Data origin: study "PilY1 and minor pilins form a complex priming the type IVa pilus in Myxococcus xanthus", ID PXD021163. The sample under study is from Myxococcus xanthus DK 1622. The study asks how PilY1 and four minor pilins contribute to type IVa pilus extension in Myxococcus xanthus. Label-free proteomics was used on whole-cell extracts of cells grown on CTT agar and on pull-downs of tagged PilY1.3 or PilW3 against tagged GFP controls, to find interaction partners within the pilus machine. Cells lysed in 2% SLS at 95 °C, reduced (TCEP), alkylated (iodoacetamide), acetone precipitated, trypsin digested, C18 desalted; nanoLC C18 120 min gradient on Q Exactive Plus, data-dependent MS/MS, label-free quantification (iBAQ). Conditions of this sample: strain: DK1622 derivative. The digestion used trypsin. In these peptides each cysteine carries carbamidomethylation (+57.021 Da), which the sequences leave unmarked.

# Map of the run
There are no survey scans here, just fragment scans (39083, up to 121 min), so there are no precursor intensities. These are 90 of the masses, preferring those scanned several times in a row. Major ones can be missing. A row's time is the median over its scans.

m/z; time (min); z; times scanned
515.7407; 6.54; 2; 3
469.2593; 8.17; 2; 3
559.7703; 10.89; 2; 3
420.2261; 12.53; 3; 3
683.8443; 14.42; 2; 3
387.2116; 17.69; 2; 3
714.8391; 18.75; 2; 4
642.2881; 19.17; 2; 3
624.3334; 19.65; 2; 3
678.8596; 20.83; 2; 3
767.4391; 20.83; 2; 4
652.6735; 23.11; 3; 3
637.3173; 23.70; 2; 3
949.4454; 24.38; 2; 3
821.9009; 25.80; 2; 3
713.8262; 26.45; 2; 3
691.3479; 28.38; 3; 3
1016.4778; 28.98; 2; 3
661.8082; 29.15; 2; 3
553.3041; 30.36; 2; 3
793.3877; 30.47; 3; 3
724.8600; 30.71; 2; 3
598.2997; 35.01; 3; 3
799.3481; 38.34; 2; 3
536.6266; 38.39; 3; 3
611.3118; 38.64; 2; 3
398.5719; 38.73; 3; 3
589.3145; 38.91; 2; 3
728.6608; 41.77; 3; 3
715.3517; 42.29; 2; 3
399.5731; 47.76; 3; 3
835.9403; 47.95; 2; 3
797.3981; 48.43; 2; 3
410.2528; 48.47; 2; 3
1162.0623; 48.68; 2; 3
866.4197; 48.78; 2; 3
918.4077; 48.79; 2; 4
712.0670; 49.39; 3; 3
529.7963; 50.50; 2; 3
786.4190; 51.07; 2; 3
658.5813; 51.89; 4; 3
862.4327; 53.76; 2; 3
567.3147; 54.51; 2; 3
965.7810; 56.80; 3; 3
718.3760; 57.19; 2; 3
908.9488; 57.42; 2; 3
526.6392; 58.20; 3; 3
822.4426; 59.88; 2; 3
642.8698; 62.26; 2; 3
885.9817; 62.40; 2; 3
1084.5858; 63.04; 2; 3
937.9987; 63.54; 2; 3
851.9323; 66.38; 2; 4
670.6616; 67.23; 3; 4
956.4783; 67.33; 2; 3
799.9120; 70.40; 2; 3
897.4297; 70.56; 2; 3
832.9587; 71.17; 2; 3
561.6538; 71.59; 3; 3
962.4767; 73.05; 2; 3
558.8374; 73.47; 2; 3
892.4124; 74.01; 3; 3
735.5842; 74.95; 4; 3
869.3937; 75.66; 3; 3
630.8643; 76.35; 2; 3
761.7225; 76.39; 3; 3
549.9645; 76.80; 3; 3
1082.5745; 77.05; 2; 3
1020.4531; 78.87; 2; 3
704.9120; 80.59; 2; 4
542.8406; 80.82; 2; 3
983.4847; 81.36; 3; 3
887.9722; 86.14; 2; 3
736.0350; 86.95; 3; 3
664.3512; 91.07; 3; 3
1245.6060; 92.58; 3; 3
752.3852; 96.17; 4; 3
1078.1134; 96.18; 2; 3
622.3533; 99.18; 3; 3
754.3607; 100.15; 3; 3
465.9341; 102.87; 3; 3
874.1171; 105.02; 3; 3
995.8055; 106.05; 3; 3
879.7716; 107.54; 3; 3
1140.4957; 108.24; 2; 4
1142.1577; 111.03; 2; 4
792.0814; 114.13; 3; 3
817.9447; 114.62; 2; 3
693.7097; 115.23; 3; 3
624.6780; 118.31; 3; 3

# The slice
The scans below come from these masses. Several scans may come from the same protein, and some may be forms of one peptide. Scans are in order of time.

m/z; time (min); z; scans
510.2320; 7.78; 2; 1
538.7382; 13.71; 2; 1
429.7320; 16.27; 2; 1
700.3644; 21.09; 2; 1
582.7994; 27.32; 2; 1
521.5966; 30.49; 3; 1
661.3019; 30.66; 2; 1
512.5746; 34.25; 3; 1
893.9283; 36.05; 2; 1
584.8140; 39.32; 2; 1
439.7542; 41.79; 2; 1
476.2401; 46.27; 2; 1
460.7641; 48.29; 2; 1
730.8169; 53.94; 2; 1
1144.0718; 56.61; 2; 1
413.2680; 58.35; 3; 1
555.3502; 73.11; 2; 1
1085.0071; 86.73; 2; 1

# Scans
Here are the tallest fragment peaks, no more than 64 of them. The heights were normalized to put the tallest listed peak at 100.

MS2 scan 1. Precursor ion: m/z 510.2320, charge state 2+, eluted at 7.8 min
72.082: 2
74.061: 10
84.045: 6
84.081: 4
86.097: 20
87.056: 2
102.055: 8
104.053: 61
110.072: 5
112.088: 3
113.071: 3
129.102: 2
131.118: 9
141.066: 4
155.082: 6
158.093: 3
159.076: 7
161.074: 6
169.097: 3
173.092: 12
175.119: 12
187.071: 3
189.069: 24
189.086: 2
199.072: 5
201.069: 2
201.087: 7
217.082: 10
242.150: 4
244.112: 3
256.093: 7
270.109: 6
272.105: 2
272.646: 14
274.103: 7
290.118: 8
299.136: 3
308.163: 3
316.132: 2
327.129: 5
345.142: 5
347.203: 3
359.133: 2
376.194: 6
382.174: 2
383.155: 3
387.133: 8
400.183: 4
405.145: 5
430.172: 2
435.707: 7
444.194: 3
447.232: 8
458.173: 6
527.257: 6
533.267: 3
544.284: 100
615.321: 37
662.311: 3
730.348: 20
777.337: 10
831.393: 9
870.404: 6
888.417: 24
Proposed peptides:
#1 MGTDAPASNR (0.99)
Peak annotations:
72.082: 2 "none"
74.061: 10 "imm. T"
84.045: 6 "none"
84.081: 4 "none"
86.097: 20 "none"
87.056: 2 "imm. N"
102.055: 8 "none"
104.053: 61 "imm. M"
110.072: 5 "none"
112.088: 3 "imm. R-NH3"
113.071: 3 "none"
129.102: 2 "none"
131.118: 9 "none"
141.066: 4 "int(GT-H2O)"
155.082: 6 "none"
158.093: 3 "y1-NH3"
159.076: 7 "int(GT)"
161.074: 6 "a2"
169.097: 3 "int(AP)"
173.092: 12 "none"
175.119: 12 "y1"
187.071: 3 "int(DA)"
189.069: 24 "b2"
189.086: 2 "int(TD-CO)"
199.072: 5 "int(TD-H2O)"
201.069: 2 "none"
201.087: 7 "none"
217.082: 10 "int(TD)"
242.150: 4 "none"
244.112: 3 "none"
256.093: 7 "int(GTD-H2O)"
270.109: 6 "none"
272.105: 2 "b3-H2O"
272.646: 14 "y5 2+"
274.103: 7 "int(GTD)"
290.118: 8 "b3"
299.136: 3 "none"
308.163: 3 "y6 2+"
316.132: 2 "none"
327.129: 5 "none"
345.142: 5 "int(GTDA)"
347.203: 3 "none"
359.133: 2 "none"
376.194: 6 "y3"
382.174: 2 "none"
383.155: 3 "none"
387.133: 8 "b4-H2O"
400.183: 4 "none"
405.145: 5 "b4"
430.172: 2 "none"
435.707: 7 "y9-H2O 2+"
444.194: 3 "none"
447.232: 8 "y4"
458.173: 6 "b5-H2O"
527.257: 6 "y5-NH3"
533.267: 3 "none"
544.284: 100 "y5"
615.321: 37 "y6"
662.311: 3 "none"
730.348: 20 "y7"
777.337: 10 "none"
831.393: 9 "y8"
870.404: 6 "y9-H2O"
888.417: 24 "y9"
Probably co-isolated: LQDEADTAR (2+, m/z 509.74): b2 242.15, y3 347.20, y5 533.27, y6 662.31, y7 777.34

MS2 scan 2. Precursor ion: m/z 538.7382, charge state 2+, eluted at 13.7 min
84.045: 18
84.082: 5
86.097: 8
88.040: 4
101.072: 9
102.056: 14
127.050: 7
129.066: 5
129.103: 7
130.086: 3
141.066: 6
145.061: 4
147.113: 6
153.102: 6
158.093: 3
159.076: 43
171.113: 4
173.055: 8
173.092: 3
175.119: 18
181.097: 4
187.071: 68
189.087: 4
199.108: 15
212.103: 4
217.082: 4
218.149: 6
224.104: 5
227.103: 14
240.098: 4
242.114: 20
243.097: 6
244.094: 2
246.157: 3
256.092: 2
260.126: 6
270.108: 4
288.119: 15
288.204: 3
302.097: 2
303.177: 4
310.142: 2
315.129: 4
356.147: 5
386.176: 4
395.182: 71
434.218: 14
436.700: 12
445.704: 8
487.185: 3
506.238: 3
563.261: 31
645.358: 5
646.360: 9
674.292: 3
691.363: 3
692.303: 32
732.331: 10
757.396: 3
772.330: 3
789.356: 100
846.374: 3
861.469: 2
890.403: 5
Proposed peptides:
#1 DATPEEMQR (0.99)
Peak annotations:
84.045: 18 "imm. E-H2O"
84.082: 5 "none"
86.097: 8 "none"
88.040: 4 "a1"
101.072: 9 "imm. Q"
102.056: 14 "imm. E"
127.050: 7 "none"
129.066: 5 "none"
129.103: 7 "none"
130.086: 3 "none"
141.066: 6 "none"
145.061: 4 "none"
147.113: 6 "none"
153.102: 6 "none"
158.093: 3 "y1-NH3"
159.076: 43 "a2"
171.113: 4 "int(TP-CO)"
173.055: 8 "none"
173.092: 3 "int(AT)"
175.119: 18 "y1"
181.097: 4 "int(TP-H2O)"
187.071: 68 "b2"
189.087: 4 "none"
199.108: 15 "int(TP)"
212.103: 4 "none"
217.082: 4 "none"
218.149: 6 "none"
224.104: 5 "none"
227.103: 14 "int(PE)"
240.098: 4 "none"
242.114: 20 "none"
243.097: 6 "none"
244.094: 2 "none"
246.157: 3 "none"
256.092: 2 "none"
260.126: 6 "a3"
270.108: 4 "b3-H2O"
288.119: 15 "b3"
288.204: 3 "none"
302.097: 2 "none"
303.177: 4 "y2"
310.142: 2 "none"
315.129: 4 "none"
356.147: 5 "int(PEE)"
386.176: 4 "y6-H2O 2+"
395.182: 71 "y6 2+"
434.218: 14 "y3"
436.700: 12 "y7-H2O 2+"
445.704: 8 "y7 2+"
487.185: 3 "int(PEEM)"
506.238: 3 "none"
563.261: 31 "y4"
645.358: 5 "none"
646.360: 9 "none"
674.292: 3 "y5-H2O"
691.363: 3 "none"
692.303: 32 "y5"
732.331: 10 "none"
757.396: 3 "none"
772.330: 3 "y6-NH3"
789.356: 100 "y6"
846.374: 3 "none"
861.469: 2 "none"
890.403: 5 "y7"

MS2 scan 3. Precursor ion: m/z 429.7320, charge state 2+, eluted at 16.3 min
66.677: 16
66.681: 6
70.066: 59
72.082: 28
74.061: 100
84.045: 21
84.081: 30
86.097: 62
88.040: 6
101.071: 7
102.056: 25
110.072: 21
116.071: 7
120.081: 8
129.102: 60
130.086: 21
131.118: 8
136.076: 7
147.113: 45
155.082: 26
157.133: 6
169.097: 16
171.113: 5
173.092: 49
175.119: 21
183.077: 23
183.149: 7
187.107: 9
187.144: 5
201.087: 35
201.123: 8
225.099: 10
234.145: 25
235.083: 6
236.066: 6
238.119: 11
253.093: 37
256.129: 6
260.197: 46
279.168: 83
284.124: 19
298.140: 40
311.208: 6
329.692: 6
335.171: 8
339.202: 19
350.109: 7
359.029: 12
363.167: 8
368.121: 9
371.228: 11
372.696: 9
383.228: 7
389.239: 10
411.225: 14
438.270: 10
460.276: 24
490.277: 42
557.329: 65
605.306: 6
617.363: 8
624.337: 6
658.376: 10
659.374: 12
Proposed peptides:
#1 EATPAELK (0.99)
Peak annotations:
66.677: 16 "none"
66.681: 6 "none"
70.066: 59 "imm. P"
72.082: 28 "none"
74.061: 100 "imm. T"
84.045: 21 "imm. E-H2O"
84.081: 30 "imm. K-NH3"
86.097: 62 "imm. L/I"
88.040: 6 "none"
101.071: 7 "none"
102.056: 25 "a1"
110.072: 21 "none"
116.071: 7 "none"
120.081: 8 "none"
129.102: 60 "y1-H2O"
130.086: 21 "y1-NH3"
131.118: 8 "none"
136.076: 7 "none"
147.113: 45 "y1"
155.082: 26 "none"
157.133: 6 "none"
169.097: 16 "int(PA)"
171.113: 5 "none"
173.092: 49 "a2"
175.119: 21 "none"
183.077: 23 "b2-H2O"
183.149: 7 "none"
187.107: 9 "none"
187.144: 5 "none"
201.087: 35 "b2"
201.123: 8 "none"
225.099: 10 "none"
234.145: 25 "none"
235.083: 6 "none"
236.066: 6 "none"
238.119: 11 "none"
253.093: 37 "none"
256.129: 6 "none"
260.197: 46 "y2"
279.168: 83 "y5 2+"
284.124: 19 "b3-H2O"
298.140: 40 "int(PAE)"
311.208: 6 "none"
329.692: 6 "y6 2+"
335.171: 8 "none"
339.202: 19 "none"
350.109: 7 "none"
359.029: 12 "none"
363.167: 8 "none"
368.121: 9 "none"
371.228: 11 "y3-H2O"
372.696: 9 "none"
383.228: 7 "none"
389.239: 10 "y3"
411.225: 14 "int(PAEL)"
438.270: 10 "none"
460.276: 24 "y4"
490.277: 42 "none"
557.329: 65 "y5"
605.306: 6 "none"
617.363: 8 "none"
624.337: 6 "none"
658.376: 10 "y6"
659.374: 12 "none"

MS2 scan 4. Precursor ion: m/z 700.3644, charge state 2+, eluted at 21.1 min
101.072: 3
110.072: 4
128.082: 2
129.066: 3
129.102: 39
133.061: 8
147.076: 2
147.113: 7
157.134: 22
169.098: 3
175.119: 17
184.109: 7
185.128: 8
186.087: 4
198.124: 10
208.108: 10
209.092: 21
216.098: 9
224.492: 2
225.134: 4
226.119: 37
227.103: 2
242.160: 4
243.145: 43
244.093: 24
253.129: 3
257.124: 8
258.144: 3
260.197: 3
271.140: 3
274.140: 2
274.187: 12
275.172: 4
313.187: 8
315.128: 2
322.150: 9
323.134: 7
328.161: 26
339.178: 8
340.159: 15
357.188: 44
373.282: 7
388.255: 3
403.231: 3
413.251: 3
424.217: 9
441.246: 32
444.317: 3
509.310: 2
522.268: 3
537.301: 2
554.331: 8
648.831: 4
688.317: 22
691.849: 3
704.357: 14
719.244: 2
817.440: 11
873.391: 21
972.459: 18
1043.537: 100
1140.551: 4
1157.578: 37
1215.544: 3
Proposed peptides:
#1 NKNPEITAEEVR (0.99)
Peak annotations:
101.072: 3 "none"
110.072: 4 "none"
128.082: 2 "none"
129.066: 3 "none"
129.102: 39 "none"
133.061: 8 "none"
147.076: 2 "none"
147.113: 7 "none"
157.134: 22 "none"
169.098: 3 "none"
175.119: 17 "y1"
184.109: 7 "none"
185.128: 8 "none"
186.087: 4 "none"
198.124: 10 "none"
208.108: 10 "none"
209.092: 21 "int(PE-H2O)"
216.098: 9 "none"
224.492: 2 "none"
225.134: 4 "b2-H2O"
226.119: 37 "b2-NH3"
227.103: 2 "int(PE)"
242.160: 4 "none"
243.145: 43 "b2"
244.093: 24 "none"
253.129: 3 "none"
257.124: 8 "none"
258.144: 3 "none"
260.197: 3 "none"
271.140: 3 "none"
274.140: 2 "none"
274.187: 12 "y2"
275.172: 4 "none"
313.187: 8 "none"
315.128: 2 "none"
322.150: 9 "none"
323.134: 7 "none"
328.161: 26 "none"
339.178: 8 "b3-H2O"
340.159: 15 "b3-NH3"
357.188: 44 "b3"
373.282: 7 "none"
388.255: 3 "none"
403.231: 3 "y3"
413.251: 3 "none"
424.217: 9 "none"
441.246: 32 "none"
444.317: 3 "none"
509.310: 2 "none"
522.268: 3 "y9 2+"
537.301: 2 "none"
554.331: 8 "none"
648.831: 4 "none"
688.317: 22 "none"
691.849: 3 "p-NH3 2+"
704.357: 14 "y6"
719.244: 2 "none"
817.440: 11 "y7"
873.391: 21 "none"
972.459: 18 "none"
1043.537: 100 "y9"
1140.551: 4 "y10-NH3"
1157.578: 37 "y10"
1215.544: 3 "none"
Probably co-isolated: ALDQVGQPEEADK (2+, m/z 700.34): y1 147.11, b2 185.13, y6 688.32, y8 873.39, y9 972.46, y11 1215.54

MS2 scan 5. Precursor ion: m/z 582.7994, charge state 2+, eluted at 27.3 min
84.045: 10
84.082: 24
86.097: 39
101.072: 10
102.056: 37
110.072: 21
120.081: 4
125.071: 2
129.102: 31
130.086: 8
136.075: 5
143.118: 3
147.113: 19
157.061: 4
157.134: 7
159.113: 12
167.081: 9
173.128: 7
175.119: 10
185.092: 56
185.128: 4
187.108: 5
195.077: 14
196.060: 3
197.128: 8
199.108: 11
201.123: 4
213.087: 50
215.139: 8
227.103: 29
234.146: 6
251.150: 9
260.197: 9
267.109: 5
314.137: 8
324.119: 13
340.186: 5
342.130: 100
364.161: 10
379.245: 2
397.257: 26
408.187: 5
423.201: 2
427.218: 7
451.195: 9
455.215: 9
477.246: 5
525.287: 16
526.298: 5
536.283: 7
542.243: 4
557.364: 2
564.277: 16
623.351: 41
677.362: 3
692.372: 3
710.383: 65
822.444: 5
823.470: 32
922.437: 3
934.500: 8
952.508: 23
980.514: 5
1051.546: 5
Proposed peptides:
#1 DPEISPEHLK (0.99)
Peak annotations:
84.045: 10 "imm. E-H2O"
84.082: 24 "imm. K-NH3"
86.097: 39 "imm. L/I"
101.072: 10 "none"
102.056: 37 "imm. E"
110.072: 21 "imm. H"
120.081: 4 "none"
125.071: 2 "none"
129.102: 31 "y1-H2O"
130.086: 8 "y1-NH3"
136.075: 5 "none"
143.118: 3 "none"
147.113: 19 "y1"
157.061: 4 "none"
157.134: 7 "none"
159.113: 12 "none"
167.081: 9 "none"
173.128: 7 "int(IS-CO)"
175.119: 10 "none"
185.092: 56 "a2"
185.128: 4 "none"
187.108: 5 "none"
195.077: 14 "b2-H2O"
196.060: 3 "none"
197.128: 8 "none"
199.108: 11 "int(PE-CO)"
201.123: 4 "int(IS)"
213.087: 50 "b2"
215.139: 8 "none"
227.103: 29 "int(PE)"
234.146: 6 "none"
251.150: 9 "int(HL)"
260.197: 9 "y2"
267.109: 5 "int(EH)"
314.137: 8 "a3"
324.119: 13 "b3-H2O"
340.186: 5 "int(PEI)"
342.130: 100 "b3"
364.161: 10 "int(PEH)"
379.245: 2 "y3-H2O"
397.257: 26 "y3"
408.187: 5 "none"
423.201: 2 "none"
427.218: 7 "a4"
451.195: 9 "int(SPEH)"
455.215: 9 "b4"
477.246: 5 "int(PEHL)"
525.287: 16 "y9 2+"
526.298: 5 "y4"
536.283: 7 "none"
542.243: 4 "b5"
557.364: 2 "none"
564.277: 16 "none"
623.351: 41 "y5"
677.362: 3 "none"
692.372: 3 "y6-H2O"
710.383: 65 "y6"
822.444: 5 "none"
823.470: 32 "y7"
922.437: 3 "none"
934.500: 8 "y8-H2O"
952.508: 23 "y8"
980.514: 5 "none"
1051.546: 5 "none"

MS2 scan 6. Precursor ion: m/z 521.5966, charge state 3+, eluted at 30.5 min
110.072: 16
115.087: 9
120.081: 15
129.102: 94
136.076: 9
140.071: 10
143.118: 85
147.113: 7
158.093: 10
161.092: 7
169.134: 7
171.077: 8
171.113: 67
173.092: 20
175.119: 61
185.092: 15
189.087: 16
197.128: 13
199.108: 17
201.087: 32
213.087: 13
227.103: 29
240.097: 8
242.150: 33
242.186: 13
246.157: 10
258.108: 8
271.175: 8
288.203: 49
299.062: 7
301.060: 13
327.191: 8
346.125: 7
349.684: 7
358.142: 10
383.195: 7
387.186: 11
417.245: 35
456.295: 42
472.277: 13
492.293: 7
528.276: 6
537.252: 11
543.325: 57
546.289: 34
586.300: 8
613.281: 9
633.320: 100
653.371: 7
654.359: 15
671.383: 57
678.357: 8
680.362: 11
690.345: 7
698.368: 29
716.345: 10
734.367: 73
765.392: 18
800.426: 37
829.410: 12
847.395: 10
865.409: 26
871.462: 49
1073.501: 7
Proposed peptides:
#1 LKETPEMTSEELR (0.98)
Peak annotations:
110.072: 16 "none"
115.087: 9 "none"
120.081: 15 "none"
129.102: 94 "none"
136.076: 9 "none"
140.071: 10 "none"
143.118: 85 "none"
147.113: 7 "none"
158.093: 10 "y1-NH3"
161.092: 7 "none"
169.134: 7 "none"
171.077: 8 "none"
171.113: 67 "none"
173.092: 20 "none"
175.119: 61 "y1"
185.092: 15 "none"
189.087: 16 "none"
197.128: 13 "none"
199.108: 17 "none"
201.087: 32 "none"
213.087: 13 "none"
227.103: 29 "none"
240.097: 8 "none"
242.150: 33 "none"
242.186: 13 "b2"
246.157: 10 "none"
258.108: 8 "none"
271.175: 8 "y2-NH3"
288.203: 49 "y2"
299.062: 7 "none"
301.060: 13 "none"
327.191: 8 "none"
346.125: 7 "int(SEE)"
349.684: 7 "none"
358.142: 10 "int(PEM)"
383.195: 7 "none"
387.186: 11 "none"
417.245: 35 "y3"
456.295: 42 "none"
472.277: 13 "b4"
492.293: 7 "none"
528.276: 6 "y4-H2O"
537.252: 11 "y9-H2O 2+"
543.325: 57 "none"
546.289: 34 "y4"
586.300: 8 "none"
613.281: 9 "none"
633.320: 100 "y5"
653.371: 7 "none"
654.359: 15 "none"
671.383: 57 "none"
678.357: 8 "none"
680.362: 11 "b6-H2O"
690.345: 7 "none"
698.368: 29 "b6"
716.345: 10 "none"
734.367: 73 "y6"
765.392: 18 "none"
800.426: 37 "none"
829.410: 12 "b7"
847.395: 10 "y7-H2O"
865.409: 26 "y7"
871.462: 49 "none"
1073.501: 7 "y9-H2O"
Probably co-isolated: GLAEQSPLAR (2+, m/z 521.29): b2 171.11, b3 242.15, y2 246.16, y4 456.30, y5 543.33, y6 671.38, y7 800.43, y8 871.46

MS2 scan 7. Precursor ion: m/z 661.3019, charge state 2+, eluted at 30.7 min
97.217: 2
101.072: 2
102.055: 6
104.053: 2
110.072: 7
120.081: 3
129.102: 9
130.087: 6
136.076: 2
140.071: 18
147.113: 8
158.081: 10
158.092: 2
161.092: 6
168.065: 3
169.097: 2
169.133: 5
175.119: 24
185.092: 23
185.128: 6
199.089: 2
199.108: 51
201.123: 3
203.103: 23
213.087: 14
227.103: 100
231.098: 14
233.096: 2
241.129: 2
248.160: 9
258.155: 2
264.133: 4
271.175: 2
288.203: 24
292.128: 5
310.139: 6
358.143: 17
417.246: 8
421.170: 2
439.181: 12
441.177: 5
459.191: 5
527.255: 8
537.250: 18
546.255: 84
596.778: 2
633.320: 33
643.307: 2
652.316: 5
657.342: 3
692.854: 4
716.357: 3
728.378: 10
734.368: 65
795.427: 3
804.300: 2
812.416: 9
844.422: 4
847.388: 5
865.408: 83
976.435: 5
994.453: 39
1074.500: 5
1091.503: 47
Compared with scan 6, this peptide measures about 241.18 Da lighter. Shared peaks include that scan's y1, y2, y3, y5, y6 and y7. Shifted by that mass: scan 6's b4 to 231.10 (b2 here).
Proposed peptides:
#1 ETPEMTSEELR (0.99)
Peak annotations:
97.217: 2 "none"
101.072: 2 "none"
102.055: 6 "a1"
104.053: 2 "imm. M"
110.072: 7 "none"
120.081: 3 "none"
129.102: 9 "none"
130.087: 6 "none"
136.076: 2 "none"
140.071: 18 "none"
147.113: 8 "none"
158.081: 10 "none"
158.092: 2 "y1-NH3"
161.092: 6 "none"
168.065: 3 "none"
169.097: 2 "none"
169.133: 5 "none"
175.119: 24 "y1"
185.092: 23 "none"
185.128: 6 "none"
199.089: 2 "none"
199.108: 51 "int(TP)"
201.123: 3 "none"
203.103: 23 "a2"
213.087: 14 "b2-H2O"
227.103: 100 "int(PE)"
231.098: 14 "b2"
233.096: 2 "int(MT)"
241.129: 2 "none"
248.160: 9 "none"
258.155: 2 "none"
264.133: 4 "none"
271.175: 2 "y2-NH3"
288.203: 24 "y2"
292.128: 5 "none"
310.139: 6 "b3-H2O"
358.143: 17 "int(PEM)"
417.246: 8 "y3"
421.170: 2 "none"
439.181: 12 "b4-H2O"
441.177: 5 "none"
459.191: 5 "int(TPEM)"
527.255: 8 "none"
537.250: 18 "y9-H2O 2+"
546.255: 84 "y9 2+"
596.778: 2 "y10 2+"
633.320: 33 "y5"
643.307: 2 "none"
652.316: 5 "none"
657.342: 3 "none"
692.854: 4 "none"
716.357: 3 "y6-H2O"
728.378: 10 "none"
734.368: 65 "y6"
795.427: 3 "none"
804.300: 2 "none"
812.416: 9 "none"
844.422: 4 "none"
847.388: 5 "none"
865.408: 83 "y7"
976.435: 5 "y8-H2O"
994.453: 39 "y8"
1074.500: 5 "none"
1091.503: 47 "y9"

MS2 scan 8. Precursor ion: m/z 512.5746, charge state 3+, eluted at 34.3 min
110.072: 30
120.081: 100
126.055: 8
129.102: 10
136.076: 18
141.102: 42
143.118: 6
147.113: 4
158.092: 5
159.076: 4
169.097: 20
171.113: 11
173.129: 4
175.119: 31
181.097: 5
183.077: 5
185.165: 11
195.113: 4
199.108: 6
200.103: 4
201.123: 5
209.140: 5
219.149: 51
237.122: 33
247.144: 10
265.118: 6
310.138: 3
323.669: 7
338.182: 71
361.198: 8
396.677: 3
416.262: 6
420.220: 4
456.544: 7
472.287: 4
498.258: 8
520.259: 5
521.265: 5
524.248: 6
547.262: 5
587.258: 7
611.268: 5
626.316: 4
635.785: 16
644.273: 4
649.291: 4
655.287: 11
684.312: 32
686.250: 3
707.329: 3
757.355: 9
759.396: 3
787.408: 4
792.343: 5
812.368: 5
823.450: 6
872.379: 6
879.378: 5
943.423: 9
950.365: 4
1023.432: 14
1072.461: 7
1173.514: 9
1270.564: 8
Proposed peptides:
#1 APPPTEADMQHWR (0.99)
Peak annotations:
110.072: 30 "imm. H"
120.081: 100 "none"
126.055: 8 "none"
129.102: 10 "none"
136.076: 18 "none"
141.102: 42 "a2"
143.118: 6 "none"
147.113: 4 "none"
158.092: 5 "y1-NH3"
159.076: 4 "none"
169.097: 20 "b2"
171.113: 11 "none"
173.129: 4 "none"
175.119: 31 "y1"
181.097: 5 "none"
183.077: 5 "none"
185.165: 11 "none"
195.113: 4 "none"
199.108: 6 "none"
200.103: 4 "none"
201.123: 5 "none"
209.140: 5 "none"
219.149: 51 "none"
237.122: 33 "none"
247.144: 10 "none"
265.118: 6 "none"
310.138: 3 "none"
323.669: 7 "none"
338.182: 71 "none"
361.198: 8 "y2"
396.677: 3 "none"
416.262: 6 "none"
420.220: 4 "none"
456.544: 7 "y11 3+"
472.287: 4 "none"
498.258: 8 "y3"
520.259: 5 "none"
521.265: 5 "none"
524.248: 6 "none"
547.262: 5 "none"
587.258: 7 "y9 2+"
611.268: 5 "int(PPTEAD)"
626.316: 4 "y4"
635.785: 16 "y10 2+"
644.273: 4 "none"
649.291: 4 "none"
655.287: 11 "none"
684.312: 32 "y11 2+"
686.250: 3 "none"
707.329: 3 "none"
757.355: 9 "y5"
759.396: 3 "none"
787.408: 4 "none"
792.343: 5 "none"
812.368: 5 "none"
823.450: 6 "none"
872.379: 6 "y6"
879.378: 5 "none"
943.423: 9 "y7"
950.365: 4 "none"
1023.432: 14 "none"
1072.461: 7 "y8"
1173.514: 9 "y9"
1270.564: 8 "y10"

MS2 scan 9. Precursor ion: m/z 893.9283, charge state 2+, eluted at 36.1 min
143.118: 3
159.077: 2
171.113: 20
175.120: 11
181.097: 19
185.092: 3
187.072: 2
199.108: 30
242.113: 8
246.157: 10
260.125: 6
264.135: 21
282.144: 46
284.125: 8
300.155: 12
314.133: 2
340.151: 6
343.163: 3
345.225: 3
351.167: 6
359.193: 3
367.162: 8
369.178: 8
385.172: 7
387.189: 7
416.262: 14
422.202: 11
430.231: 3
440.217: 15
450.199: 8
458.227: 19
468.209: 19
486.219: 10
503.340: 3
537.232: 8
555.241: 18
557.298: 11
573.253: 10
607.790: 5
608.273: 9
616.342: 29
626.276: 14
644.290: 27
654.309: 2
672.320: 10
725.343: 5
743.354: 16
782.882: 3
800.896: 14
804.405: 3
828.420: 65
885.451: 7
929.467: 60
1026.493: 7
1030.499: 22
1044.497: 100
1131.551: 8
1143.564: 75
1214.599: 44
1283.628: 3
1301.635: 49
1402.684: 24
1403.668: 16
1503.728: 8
Proposed peptides:
#1 ADPTTSAVDTPDAEAVAR (0.99)
Peak annotations:
143.118: 3 "int(AV-CO)"
159.077: 2 "a2"
171.113: 20 "int(AV)"
175.120: 11 "y1"
181.097: 19 "int(PT-H2O)"
185.092: 3 "none"
187.072: 2 "b2"
199.108: 30 "int(PT)"
242.113: 8 "int(TSA-H2O)"
246.157: 10 "y2"
260.125: 6 "int(TSA)"
264.135: 21 "none"
282.144: 46 "int(PTT-H2O)"
284.125: 8 "b3"
300.155: 12 "int(PTT)"
314.133: 2 "int(DPT)"
340.151: 6 "none"
343.163: 3 "none"
345.225: 3 "y3"
351.167: 6 "none"
359.193: 3 "int(TSAV)"
367.162: 8 "b4-H2O"
369.178: 8 "none"
385.172: 7 "b4"
387.189: 7 "int(PTTS)"
416.262: 14 "y4"
422.202: 11 "none"
430.231: 3 "none"
440.217: 15 "none"
450.199: 8 "none"
458.227: 19 "a5"
468.209: 19 "b5-H2O"
486.219: 10 "b5"
503.340: 3 "none"
537.232: 8 "none"
555.241: 18 "b6-H2O"
557.298: 11 "int(PTTSAV)"
573.253: 10 "b6"
607.790: 5 "none"
608.273: 9 "none"
616.342: 29 "y6"
626.276: 14 "b7-H2O"
644.290: 27 "b7"
654.309: 2 "none"
672.320: 10 "none"
725.343: 5 "b8-H2O"
743.354: 16 "b8"
782.882: 3 "none"
800.896: 14 "y16 2+"
804.405: 3 "none"
828.420: 65 "y8"
885.451: 7 "none"
929.467: 60 "y9"
1026.493: 7 "y10-H2O"
1030.499: 22 "none"
1044.497: 100 "y10"
1131.551: 8 "none"
1143.564: 75 "y11"
1214.599: 44 "y12"
1283.628: 3 "y13-H2O"
1301.635: 49 "y13"
1402.684: 24 "y14"
1403.668: 16 "none"
1503.728: 8 "y15"

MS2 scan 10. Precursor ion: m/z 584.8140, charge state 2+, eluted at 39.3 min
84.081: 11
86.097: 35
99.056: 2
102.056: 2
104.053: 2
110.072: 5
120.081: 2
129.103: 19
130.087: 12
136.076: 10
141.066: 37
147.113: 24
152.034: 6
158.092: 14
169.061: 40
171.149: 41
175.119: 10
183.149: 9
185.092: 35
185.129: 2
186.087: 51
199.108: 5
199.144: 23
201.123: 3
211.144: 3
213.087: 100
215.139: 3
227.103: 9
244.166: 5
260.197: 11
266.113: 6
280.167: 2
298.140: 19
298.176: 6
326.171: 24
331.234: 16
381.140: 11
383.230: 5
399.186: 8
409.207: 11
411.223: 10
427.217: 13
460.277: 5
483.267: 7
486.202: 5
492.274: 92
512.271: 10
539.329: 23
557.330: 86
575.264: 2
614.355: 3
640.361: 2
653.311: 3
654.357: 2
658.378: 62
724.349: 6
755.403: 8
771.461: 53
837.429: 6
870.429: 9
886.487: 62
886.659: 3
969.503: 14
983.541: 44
Proposed peptides:
#1 ANPDITPEALK (0.99)
Peak annotations:
84.081: 11 "imm. K-NH3"
86.097: 35 "imm. L/I"
99.056: 2 "none"
102.056: 2 "imm. E"
104.053: 2 "none"
110.072: 5 "none"
120.081: 2 "none"
129.103: 19 "y1-H2O"
130.087: 12 "y1-NH3"
136.076: 10 "none"
141.066: 37 "none"
147.113: 24 "y1"
152.034: 6 "none"
158.092: 14 "a2"
169.061: 40 "b2-NH3"
171.149: 41 "none"
175.119: 10 "none"
183.149: 9 "none"
185.092: 35 "int(PD-CO)"
185.129: 2 "int(AL)"
186.087: 51 "b2"
199.108: 5 "int(TP)"
199.144: 23 "none"
201.123: 3 "none"
211.144: 3 "none"
213.087: 100 "int(PD)"
215.139: 3 "int(IT)"
227.103: 9 "int(PE)"
244.166: 5 "none"
260.197: 11 "y2"
266.113: 6 "b3-NH3"
280.167: 2 "none"
298.140: 19 "int(PEA)"
298.176: 6 "none"
326.171: 24 "int(PDI)"
331.234: 16 "y3"
381.140: 11 "b4-NH3"
383.230: 5 "none"
399.186: 8 "int(TPEA)"
409.207: 11 "none"
411.223: 10 "int(PEAL)"
427.217: 13 "int(PDIT)"
460.277: 5 "y4"
483.267: 7 "y9-H2O 2+"
486.202: 5 "none"
492.274: 92 "y9 2+"
512.271: 10 "none"
539.329: 23 "none"
557.330: 86 "y5"
575.264: 2 "none"
614.355: 3 "none"
640.361: 2 "y6-H2O"
653.311: 3 "int(PDITPE)"
654.357: 2 "none"
658.378: 62 "y6"
724.349: 6 "none"
755.403: 8 "none"
771.461: 53 "y7"
837.429: 6 "none"
870.429: 9 "none"
886.487: 62 "y8"
886.659: 3 "none"
969.503: 14 "none"
983.541: 44 "y9"

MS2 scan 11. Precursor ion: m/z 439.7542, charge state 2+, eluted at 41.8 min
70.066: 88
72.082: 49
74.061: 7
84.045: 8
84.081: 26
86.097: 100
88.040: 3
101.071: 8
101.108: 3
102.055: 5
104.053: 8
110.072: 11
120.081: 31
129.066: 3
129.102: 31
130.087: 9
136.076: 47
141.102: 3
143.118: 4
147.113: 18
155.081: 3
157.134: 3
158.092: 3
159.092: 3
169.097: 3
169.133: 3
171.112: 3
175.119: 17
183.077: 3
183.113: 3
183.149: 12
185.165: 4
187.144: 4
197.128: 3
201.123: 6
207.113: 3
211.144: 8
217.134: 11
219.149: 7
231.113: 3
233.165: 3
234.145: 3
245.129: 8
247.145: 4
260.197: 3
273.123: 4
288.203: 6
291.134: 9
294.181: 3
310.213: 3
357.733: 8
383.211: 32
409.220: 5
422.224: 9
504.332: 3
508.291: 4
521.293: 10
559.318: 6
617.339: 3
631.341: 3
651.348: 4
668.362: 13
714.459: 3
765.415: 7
Proposed peptides:
#1 LPFVSTSK (0.99)
Peak annotations:
70.066: 88 "imm. P"
72.082: 49 "imm. V"
74.061: 7 "imm. T"
84.045: 8 "none"
84.081: 26 "imm. K-NH3"
86.097: 100 "imm. L/I"
88.040: 3 "none"
101.071: 8 "none"
101.108: 3 "imm. K"
102.055: 5 "none"
104.053: 8 "none"
110.072: 11 "none"
120.081: 31 "imm. F"
129.066: 3 "none"
129.102: 31 "y1-H2O"
130.087: 9 "y1-NH3"
136.076: 47 "none"
141.102: 3 "none"
143.118: 4 "none"
147.113: 18 "y1"
155.081: 3 "none"
157.134: 3 "none"
158.092: 3 "none"
159.092: 3 "none"
169.097: 3 "none"
169.133: 3 "none"
171.112: 3 "none"
175.119: 17 "none"
183.077: 3 "none"
183.113: 3 "none"
183.149: 12 "a2"
185.165: 4 "none"
187.144: 4 "none"
197.128: 3 "none"
201.123: 6 "none"
207.113: 3 "none"
211.144: 8 "b2"
217.134: 11 "int(PF-CO)"
219.149: 7 "int(FV-CO)"
231.113: 3 "none"
233.165: 3 "none"
234.145: 3 "y2"
245.129: 8 "int(PF)"
247.145: 4 "int(FV)"
260.197: 3 "none"
273.123: 4 "none"
288.203: 6 "none"
291.134: 9 "none"
294.181: 3 "none"
310.213: 3 "none"
357.733: 8 "none"
383.211: 32 "y7 2+"
409.220: 5 "none"
422.224: 9 "y4"
504.332: 3 "none"
508.291: 4 "none"
521.293: 10 "y5"
559.318: 6 "none"
617.339: 3 "none"
631.341: 3 "none"
651.348: 4 "none"
668.362: 13 "y6"
714.459: 3 "none"
765.415: 7 "y7"

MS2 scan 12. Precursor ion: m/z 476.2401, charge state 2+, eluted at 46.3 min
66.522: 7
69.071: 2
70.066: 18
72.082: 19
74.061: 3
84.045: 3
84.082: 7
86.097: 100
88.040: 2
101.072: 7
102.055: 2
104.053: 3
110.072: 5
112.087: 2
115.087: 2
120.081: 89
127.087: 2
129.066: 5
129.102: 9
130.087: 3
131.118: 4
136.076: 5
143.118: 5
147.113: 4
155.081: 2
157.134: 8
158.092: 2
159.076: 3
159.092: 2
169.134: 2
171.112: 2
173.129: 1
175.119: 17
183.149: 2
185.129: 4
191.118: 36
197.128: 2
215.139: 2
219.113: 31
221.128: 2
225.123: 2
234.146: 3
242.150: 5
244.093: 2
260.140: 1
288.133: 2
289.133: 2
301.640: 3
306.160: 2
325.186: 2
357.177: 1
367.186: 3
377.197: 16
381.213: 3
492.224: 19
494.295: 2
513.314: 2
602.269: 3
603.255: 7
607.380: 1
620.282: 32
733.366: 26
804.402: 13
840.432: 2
Proposed peptides:
#1 FAIQDAMR (0.99)
Peak annotations:
66.522: 7 "none"
69.071: 2 "none"
70.066: 18 "none"
72.082: 19 "none"
74.061: 3 "none"
84.045: 3 "imm. Q-NH3"
84.082: 7 "none"
86.097: 100 "imm. L/I"
88.040: 2 "imm. D"
101.072: 7 "imm. Q"
102.055: 2 "none"
104.053: 3 "imm. M"
110.072: 5 "none"
112.087: 2 "imm. R-NH3"
115.087: 2 "none"
120.081: 89 "imm. F"
127.087: 2 "none"
129.066: 5 "none"
129.102: 9 "none"
130.087: 3 "none"
131.118: 4 "none"
136.076: 5 "none"
143.118: 5 "none"
147.113: 4 "none"
155.081: 2 "none"
157.134: 8 "int(AI-CO)"
158.092: 2 "y1-NH3"
159.076: 3 "none"
159.092: 2 "none"
169.134: 2 "none"
171.112: 2 "none"
173.129: 1 "none"
175.119: 17 "y1"
183.149: 2 "none"
185.129: 4 "int(AI)"
191.118: 36 "a2"
197.128: 2 "none"
215.139: 2 "none"
219.113: 31 "b2"
221.128: 2 "none"
225.123: 2 "none"
234.146: 3 "none"
242.150: 5 "int(IQ)"
244.093: 2 "int(QD)"
260.140: 1 "none"
288.133: 2 "none"
289.133: 2 "y2-NH3"
301.640: 3 "y5-H2O 2+"
306.160: 2 "y2"
325.186: 2 "none"
357.177: 1 "int(IQD)"
367.186: 3 "y6 2+"
377.197: 16 "y3"
381.213: 3 "none"
492.224: 19 "y4"
494.295: 2 "none"
513.314: 2 "none"
602.269: 3 "y5-H2O"
603.255: 7 "y5-NH3"
607.380: 1 "none"
620.282: 32 "y5"
733.366: 26 "y6"
804.402: 13 "y7"
840.432: 2 "none"

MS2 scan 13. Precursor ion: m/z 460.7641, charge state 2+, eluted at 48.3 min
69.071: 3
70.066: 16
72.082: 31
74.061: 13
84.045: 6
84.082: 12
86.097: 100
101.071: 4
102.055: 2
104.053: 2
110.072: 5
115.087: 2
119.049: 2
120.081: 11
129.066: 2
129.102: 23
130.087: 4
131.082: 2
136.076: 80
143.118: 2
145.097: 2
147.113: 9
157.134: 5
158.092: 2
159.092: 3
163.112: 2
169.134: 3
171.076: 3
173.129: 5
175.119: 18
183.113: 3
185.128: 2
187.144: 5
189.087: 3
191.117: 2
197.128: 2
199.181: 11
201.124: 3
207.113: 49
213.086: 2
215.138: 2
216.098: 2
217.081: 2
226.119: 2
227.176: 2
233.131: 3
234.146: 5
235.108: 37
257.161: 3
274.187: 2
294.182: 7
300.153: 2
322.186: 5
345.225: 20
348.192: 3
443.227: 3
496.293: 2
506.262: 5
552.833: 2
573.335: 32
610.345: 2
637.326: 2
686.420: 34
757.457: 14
Proposed peptides:
#1 YAIIDAVR (0.99)
Peak annotations:
69.071: 3 "none"
70.066: 16 "none"
72.082: 31 "imm. V"
74.061: 13 "none"
84.045: 6 "none"
84.082: 12 "none"
86.097: 100 "imm. L/I"
101.071: 4 "none"
102.055: 2 "none"
104.053: 2 "none"
110.072: 5 "none"
115.087: 2 "none"
119.049: 2 "none"
120.081: 11 "none"
129.066: 2 "none"
129.102: 23 "none"
130.087: 4 "none"
131.082: 2 "none"
136.076: 80 "imm. Y"
143.118: 2 "none"
145.097: 2 "none"
147.113: 9 "none"
157.134: 5 "int(AI-CO)"
158.092: 2 "y1-NH3"
159.092: 3 "none"
163.112: 2 "none"
169.134: 3 "none"
171.076: 3 "none"
173.129: 5 "none"
175.119: 18 "y1"
183.113: 3 "none"
185.128: 2 "int(AI)"
187.144: 5 "none"
189.087: 3 "none"
191.117: 2 "none"
197.128: 2 "none"
199.181: 11 "int(II-CO)"
201.124: 3 "none"
207.113: 49 "a2"
213.086: 2 "none"
215.138: 2 "none"
216.098: 2 "none"
217.081: 2 "none"
226.119: 2 "none"
227.176: 2 "int(II)"
233.131: 3 "none"
234.146: 5 "none"
235.108: 37 "b2"
257.161: 3 "y2-NH3"
274.187: 2 "y2"
294.182: 7 "none"
300.153: 2 "int(IDA)"
322.186: 5 "none"
345.225: 20 "y3"
348.192: 3 "b3"
443.227: 3 "y4-NH3"
496.293: 2 "none"
506.262: 5 "none"
552.833: 2 "none"
573.335: 32 "y5"
610.345: 2 "none"
637.326: 2 "none"
686.420: 34 "y6"
757.457: 14 "y7"

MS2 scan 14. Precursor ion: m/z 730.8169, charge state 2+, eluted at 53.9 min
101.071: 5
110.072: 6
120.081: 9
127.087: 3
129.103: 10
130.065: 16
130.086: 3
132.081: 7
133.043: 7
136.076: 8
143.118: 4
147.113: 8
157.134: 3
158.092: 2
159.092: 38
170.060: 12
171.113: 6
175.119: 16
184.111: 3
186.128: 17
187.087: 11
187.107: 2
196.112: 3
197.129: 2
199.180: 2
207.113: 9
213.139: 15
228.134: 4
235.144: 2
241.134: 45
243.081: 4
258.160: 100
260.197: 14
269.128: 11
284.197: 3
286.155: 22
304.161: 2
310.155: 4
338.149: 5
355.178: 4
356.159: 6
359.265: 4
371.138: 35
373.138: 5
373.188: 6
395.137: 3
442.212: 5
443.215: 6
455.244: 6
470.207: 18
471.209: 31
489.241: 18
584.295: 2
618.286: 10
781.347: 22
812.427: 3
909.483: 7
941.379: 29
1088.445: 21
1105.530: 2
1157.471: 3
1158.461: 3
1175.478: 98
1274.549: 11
Proposed peptides:
#1 WVSFCYEGQER (0.99)
Peak annotations:
101.071: 5 "imm. Q"
110.072: 6 "none"
120.081: 9 "imm. F"
127.087: 3 "none"
129.103: 10 "none"
130.065: 16 "none"
130.086: 3 "none"
132.081: 7 "none"
133.043: 7 "imm. C(cam)"
136.076: 8 "imm. Y"
143.118: 4 "none"
147.113: 8 "none"
157.134: 3 "none"
158.092: 2 "y1-NH3"
159.092: 38 "imm. W"
170.060: 12 "none"
171.113: 6 "none"
175.119: 16 "y1"
184.111: 3 "none"
186.128: 17 "none"
187.087: 11 "none"
187.107: 2 "int(VS)"
196.112: 3 "none"
197.129: 2 "none"
199.180: 2 "none"
207.113: 9 "none"
213.139: 15 "none"
228.134: 4 "none"
235.144: 2 "none"
241.134: 45 "none"
243.081: 4 "none"
258.160: 100 "a2"
260.197: 14 "none"
269.128: 11 "none"
284.197: 3 "none"
286.155: 22 "b2"
304.161: 2 "y2"
310.155: 4 "none"
338.149: 5 "none"
355.178: 4 "b3-H2O"
356.159: 6 "none"
359.265: 4 "none"
371.138: 35 "none"
373.138: 5 "none"
373.188: 6 "b3"
395.137: 3 "int(SFC)"
442.212: 5 "none"
443.215: 6 "none"
455.244: 6 "none"
470.207: 18 "none"
471.209: 31 "none"
489.241: 18 "y4"
584.295: 2 "none"
618.286: 10 "y5"
781.347: 22 "y6"
812.427: 3 "none"
909.483: 7 "none"
941.379: 29 "y7"
1088.445: 21 "y8"
1105.530: 2 "none"
1157.471: 3 "b9"
1158.461: 3 "y9-NH3"
1175.478: 98 "y9"
1274.549: 11 "y10"

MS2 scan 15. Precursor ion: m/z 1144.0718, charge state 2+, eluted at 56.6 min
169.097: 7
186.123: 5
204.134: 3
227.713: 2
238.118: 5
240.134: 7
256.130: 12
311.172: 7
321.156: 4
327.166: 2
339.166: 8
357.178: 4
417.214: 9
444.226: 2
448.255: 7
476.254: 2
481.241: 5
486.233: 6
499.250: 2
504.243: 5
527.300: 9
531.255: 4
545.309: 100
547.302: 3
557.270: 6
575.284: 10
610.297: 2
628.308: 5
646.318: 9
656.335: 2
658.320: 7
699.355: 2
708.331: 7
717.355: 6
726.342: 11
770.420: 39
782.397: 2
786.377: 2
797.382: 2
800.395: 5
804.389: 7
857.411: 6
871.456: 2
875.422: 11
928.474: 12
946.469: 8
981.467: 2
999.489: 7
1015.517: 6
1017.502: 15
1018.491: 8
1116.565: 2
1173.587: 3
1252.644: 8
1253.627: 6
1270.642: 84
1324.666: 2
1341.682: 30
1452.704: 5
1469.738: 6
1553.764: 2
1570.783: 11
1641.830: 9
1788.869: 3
Proposed peptides:
#1 AAPASTFATQAPGTSGTPQPPFGK (0.99)
Peak annotations:
169.097: 7 "int(AP)"
186.123: 5 "y2-H2O"
204.134: 3 "y2"
227.713: 2 "none"
238.118: 5 "int(PAS-H2O)"
240.134: 7 "b3"
256.130: 12 "int(PAS)"
311.172: 7 "b4"
321.156: 4 "none"
327.166: 2 "int(TPQ)"
339.166: 8 "none"
357.178: 4 "int(PAST)"
417.214: 9 "none"
444.226: 2 "none"
448.255: 7 "y4"
476.254: 2 "none"
481.241: 5 "b6-H2O"
486.233: 6 "none"
499.250: 2 "b6"
504.243: 5 "int(PASTF)"
527.300: 9 "none"
531.255: 4 "none"
545.309: 100 "y5"
547.302: 3 "none"
557.270: 6 "none"
575.284: 10 "int(PASTFA)"
610.297: 2 "none"
628.308: 5 "b7-H2O"
646.318: 9 "b7"
656.335: 2 "y6-NH3"
658.320: 7 "none"
699.355: 2 "b8-H2O"
708.331: 7 "none"
717.355: 6 "b8"
726.342: 11 "none"
770.420: 39 "y7"
782.397: 2 "none"
786.377: 2 "none"
797.382: 2 "none"
800.395: 5 "b9-H2O"
804.389: 7 "none"
857.411: 6 "none"
871.456: 2 "y8"
875.422: 11 "none"
928.474: 12 "none"
946.469: 8 "b10"
981.467: 2 "none"
999.489: 7 "b11-H2O"
1015.517: 6 "y10"
1017.502: 15 "b11"
1018.491: 8 "none"
1116.565: 2 "y11"
1173.587: 3 "y12"
1252.644: 8 "y13-H2O"
1253.627: 6 "y13-NH3"
1270.642: 84 "y13"
1324.666: 2 "y14-NH3"
1341.682: 30 "y14"
1452.704: 5 "y15-NH3"
1469.738: 6 "y15"
1553.764: 2 "y16-NH3"
1570.783: 11 "y16"
1641.830: 9 "y17"
1788.869: 3 "y18"

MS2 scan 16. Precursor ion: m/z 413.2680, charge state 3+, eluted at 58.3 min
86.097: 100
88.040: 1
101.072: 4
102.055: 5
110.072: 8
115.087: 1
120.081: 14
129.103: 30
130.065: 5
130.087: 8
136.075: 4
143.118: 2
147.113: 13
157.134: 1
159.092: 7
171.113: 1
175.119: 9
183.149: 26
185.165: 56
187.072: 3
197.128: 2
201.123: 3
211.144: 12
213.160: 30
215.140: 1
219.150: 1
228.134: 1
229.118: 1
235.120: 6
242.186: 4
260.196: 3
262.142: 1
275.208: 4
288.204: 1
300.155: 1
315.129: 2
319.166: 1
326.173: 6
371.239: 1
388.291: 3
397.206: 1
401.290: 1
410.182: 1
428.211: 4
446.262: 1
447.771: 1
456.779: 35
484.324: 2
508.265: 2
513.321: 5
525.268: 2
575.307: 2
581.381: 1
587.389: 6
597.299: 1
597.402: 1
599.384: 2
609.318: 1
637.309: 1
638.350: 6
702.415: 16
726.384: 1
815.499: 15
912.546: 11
Proposed peptides:
#1 LVLPLDAQLKK (0.99)
Peak annotations:
86.097: 100 "imm. L/I"
88.040: 1 "imm. D"
101.072: 4 "imm. Q"
102.055: 5 "none"
110.072: 8 "none"
115.087: 1 "none"
120.081: 14 "none"
129.103: 30 "y1-H2O"
130.065: 5 "none"
130.087: 8 "y1-NH3"
136.075: 4 "none"
143.118: 2 "none"
147.113: 13 "y1"
157.134: 1 "none"
159.092: 7 "none"
171.113: 1 "none"
175.119: 9 "none"
183.149: 26 "int(LP-CO)"
185.165: 56 "a2"
187.072: 3 "int(DA)"
197.128: 2 "none"
201.123: 3 "int(LD-CO)"
211.144: 12 "int(LP)"
213.160: 30 "b2"
215.140: 1 "none"
219.150: 1 "none"
228.134: 1 "none"
229.118: 1 "int(LD)"
235.120: 6 "none"
242.186: 4 "int(LK)"
260.196: 3 "none"
262.142: 1 "none"
275.208: 4 "y2"
288.204: 1 "none"
300.155: 1 "int(LDA)"
315.129: 2 "int(DAQ)"
319.166: 1 "none"
326.173: 6 "int(PLD)"
371.239: 1 "none"
388.291: 3 "y3"
397.206: 1 "int(PLDA)"
401.290: 1 "none"
410.182: 1 "none"
428.211: 4 "int(LDAQ)"
446.262: 1 "none"
447.771: 1 "y8-H2O 2+"
456.779: 35 "y8 2+"
484.324: 2 "none"
508.265: 2 "none"
513.321: 5 "y9 2+"
525.268: 2 "int(PLDAQ)"
575.307: 2 "none"
581.381: 1 "none"
587.389: 6 "y5"
597.299: 1 "none"
597.402: 1 "none"
599.384: 2 "none"
609.318: 1 "none"
637.309: 1 "none"
638.350: 6 "int(PLDAQL)"
702.415: 16 "y6"
726.384: 1 "none"
815.499: 15 "y7"
912.546: 11 "y8"

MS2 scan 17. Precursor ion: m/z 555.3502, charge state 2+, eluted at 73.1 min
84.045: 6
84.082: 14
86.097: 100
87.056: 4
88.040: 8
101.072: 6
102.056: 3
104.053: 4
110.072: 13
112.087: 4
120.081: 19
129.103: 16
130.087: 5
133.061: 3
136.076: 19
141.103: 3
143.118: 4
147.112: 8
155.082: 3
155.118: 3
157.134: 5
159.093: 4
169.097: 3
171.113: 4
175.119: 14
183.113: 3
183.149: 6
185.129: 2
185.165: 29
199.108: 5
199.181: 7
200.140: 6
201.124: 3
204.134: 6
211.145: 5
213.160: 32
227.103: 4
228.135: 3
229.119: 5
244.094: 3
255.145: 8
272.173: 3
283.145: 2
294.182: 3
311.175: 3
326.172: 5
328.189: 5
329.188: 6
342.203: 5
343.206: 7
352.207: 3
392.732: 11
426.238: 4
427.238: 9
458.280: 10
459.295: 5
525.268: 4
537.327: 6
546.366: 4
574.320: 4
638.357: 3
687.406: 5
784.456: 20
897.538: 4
Against scan 16, this peptide measures about 128.10 Da lighter. The peaks in common include that scan's b2 and y1. Shifted by that mass, divided by the ion's charge: that scan's y5 to 459.30 (y4 here), y6 to 574.32 (y5 here), y7 to 687.41 (y6 here), y8 to 784.46 (y7 here), y8 2+ to 392.73 (y7 2+ here).
Proposed peptides:
#1 LVLPLDAQLK (0.99)
Peak annotations:
84.045: 6 "imm. Q-NH3"
84.082: 14 "imm. K-NH3"
86.097: 100 "imm. L/I"
87.056: 4 "none"
88.040: 8 "imm. D"
101.072: 6 "imm. Q"
102.056: 3 "none"
104.053: 4 "none"
110.072: 13 "none"
112.087: 4 "none"
120.081: 19 "none"
129.103: 16 "y1-H2O"
130.087: 5 "y1-NH3"
133.061: 3 "none"
136.076: 19 "none"
141.103: 3 "none"
143.118: 4 "none"
147.112: 8 "y1"
155.082: 3 "none"
155.118: 3 "none"
157.134: 5 "none"
159.093: 4 "none"
169.097: 3 "none"
171.113: 4 "none"
175.119: 14 "none"
183.113: 3 "none"
183.149: 6 "int(LP-CO)"
185.129: 2 "none"
185.165: 29 "a2"
199.108: 5 "none"
199.181: 7 "none"
200.140: 6 "none"
201.124: 3 "int(LD-CO)"
204.134: 6 "none"
211.145: 5 "int(LP)"
213.160: 32 "b2"
227.103: 4 "none"
228.135: 3 "none"
229.119: 5 "int(LD)"
244.094: 3 "none"
255.145: 8 "none"
272.173: 3 "none"
283.145: 2 "none"
294.182: 3 "none"
311.175: 3 "none"
326.172: 5 "int(PLD)"
328.189: 5 "none"
329.188: 6 "none"
342.203: 5 "none"
343.206: 7 "none"
352.207: 3 "none"
392.732: 11 "y7 2+"
426.238: 4 "none"
427.238: 9 "none"
458.280: 10 "none"
459.295: 5 "y4"
525.268: 4 "int(PLDAQ)"
537.327: 6 "none"
546.366: 4 "none"
574.320: 4 "y5"
638.357: 3 "none"
687.406: 5 "y6"
784.456: 20 "y7"
897.538: 4 "y8"

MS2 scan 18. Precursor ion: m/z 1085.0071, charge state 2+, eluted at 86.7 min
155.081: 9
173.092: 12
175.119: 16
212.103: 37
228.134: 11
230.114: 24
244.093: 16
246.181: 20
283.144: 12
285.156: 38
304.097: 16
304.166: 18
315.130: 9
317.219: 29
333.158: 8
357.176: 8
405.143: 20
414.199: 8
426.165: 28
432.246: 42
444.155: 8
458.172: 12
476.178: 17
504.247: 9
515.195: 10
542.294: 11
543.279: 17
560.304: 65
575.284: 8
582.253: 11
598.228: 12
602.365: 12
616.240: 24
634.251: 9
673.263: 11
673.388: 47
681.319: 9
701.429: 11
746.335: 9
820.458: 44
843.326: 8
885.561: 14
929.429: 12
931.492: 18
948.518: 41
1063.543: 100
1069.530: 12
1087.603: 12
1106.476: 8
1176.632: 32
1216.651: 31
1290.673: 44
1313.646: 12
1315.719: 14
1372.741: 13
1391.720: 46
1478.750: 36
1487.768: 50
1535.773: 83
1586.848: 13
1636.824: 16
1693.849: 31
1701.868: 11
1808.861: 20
Proposed peptides:
#1 ATGMDGTGSTNIDQFIQDAVK (0.99)
Peak annotations:
155.081: 9 "b2-H2O"
173.092: 12 "b2"
175.119: 16 "none"
212.103: 37 "b3-H2O"
228.134: 11 "int(NI)"
230.114: 24 "b3"
244.093: 16 "int(DQ)"
246.181: 20 "y2"
283.144: 12 "none"
285.156: 38 "none"
304.097: 16 "int(GMD)"
304.166: 18 "none"
315.130: 9 "int(QDA)"
317.219: 29 "y3"
333.158: 8 "none"
357.176: 8 "int(IDQ)"
405.143: 20 "int(TGMD)"
414.199: 8 "int(QDAV)"
426.165: 28 "none"
432.246: 42 "y4"
444.155: 8 "none"
458.172: 12 "b5-H2O"
476.178: 17 "b5"
504.247: 9 "int(IDQF)"
515.195: 10 "b6-H2O"
542.294: 11 "y5-H2O"
543.279: 17 "y5-NH3"
560.304: 65 "y5"
575.284: 8 "none"
582.253: 11 "none"
598.228: 12 "none"
602.365: 12 "none"
616.240: 24 "b7-H2O"
634.251: 9 "b7"
673.263: 11 "b8-H2O"
673.388: 47 "y6"
681.319: 9 "none"
701.429: 11 "none"
746.335: 9 "none"
820.458: 44 "y7"
843.326: 8 "none"
885.561: 14 "none"
929.429: 12 "none"
931.492: 18 "y8-NH3"
948.518: 41 "y8"
1063.543: 100 "y9"
1069.530: 12 "none"
1087.603: 12 "none"
1106.476: 8 "b12"
1176.632: 32 "y10"
1216.651: 31 "none"
1290.673: 44 "y11"
1313.646: 12 "none"
1315.719: 14 "none"
1372.741: 13 "none"
1391.720: 46 "y12"
1478.750: 36 "y13"
1487.768: 50 "none"
1535.773: 83 "y14"
1586.848: 13 "none"
1636.824: 16 "y15"
1693.849: 31 "y16"
1701.868: 11 "none"
1808.861: 20 "y17"

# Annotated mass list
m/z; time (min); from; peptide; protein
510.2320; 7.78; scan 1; MGTDAPASNR; Uncharacterized protein (Q1CXQ8)
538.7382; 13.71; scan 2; DATPEEMQR; Uncharacterized protein (Q1CXQ8)
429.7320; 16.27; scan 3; EATPAELK; Uncharacterized protein (Q1CXQ8)
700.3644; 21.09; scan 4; NKNPEITAEEVR; Uncharacterized protein (Q1CXQ8)
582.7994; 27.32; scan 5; DPEISPEHLK; Uncharacterized protein (Q1CXQ8)
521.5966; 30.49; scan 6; LKETPEMTSEELR; Uncharacterized protein (Q1CXQ8)
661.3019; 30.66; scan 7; ETPEMTSEELR; Uncharacterized protein (Q1CXQ8)
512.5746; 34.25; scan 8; APPPTEADMQHWR; Uncharacterized protein (Q1CXQ8)
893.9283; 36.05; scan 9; ADPTTSAVDTPDAEAVAR; Biopolymer transporter ExbD (Q1D809)
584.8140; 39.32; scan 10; ANPDITPEALK; Uncharacterized protein (Q1CXQ8)
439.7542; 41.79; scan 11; LPFVSTSK; Uncharacterized protein (Q1CXQ8)
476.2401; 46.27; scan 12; FAIQDAMR; Uncharacterized protein (Q1CXQ8)
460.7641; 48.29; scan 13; YAIIDAVR; Uncharacterized protein (Q1CXQ8)
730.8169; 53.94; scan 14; WVSFCYEGQER; Uncharacterized protein (Q1CXQ8)
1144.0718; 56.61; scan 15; AAPASTFATQAPGTSGTPQPPFGK; Uncharacterized protein (Q1CXQ8)
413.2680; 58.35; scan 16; LVLPLDAQLKK; Biopolymer transporter ExbD (Q1D809)
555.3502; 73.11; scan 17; LVLPLDAQLK; Biopolymer transporter ExbD (Q1D809)
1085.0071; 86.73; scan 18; ATGMDGTGSTNIDQFIQDAVK; Uncharacterized protein (Q1CXQ8)

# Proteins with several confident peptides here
- Scans 1, 2, 3, 4, 5, 6, 7, 8, 10, 11, 12, 13, 14, 15 and 18: 15 peptides of Uncharacterized protein (MXAN_6698, Q1CXQ8). These scans cover residues 8-15, 47-70, 120-131, 172-184, 204-211, 246-253, 266-275, 337-347, 358-398, 420-427, 431-440 and 483-495 of its 509 residues.
- Scans 9, 16 and 17: 3 peptides of Biopolymer transporter ExbD (MXAN_3005, Q1D809). These scans cover residues 2-19 and 124-134 of its 193 residues.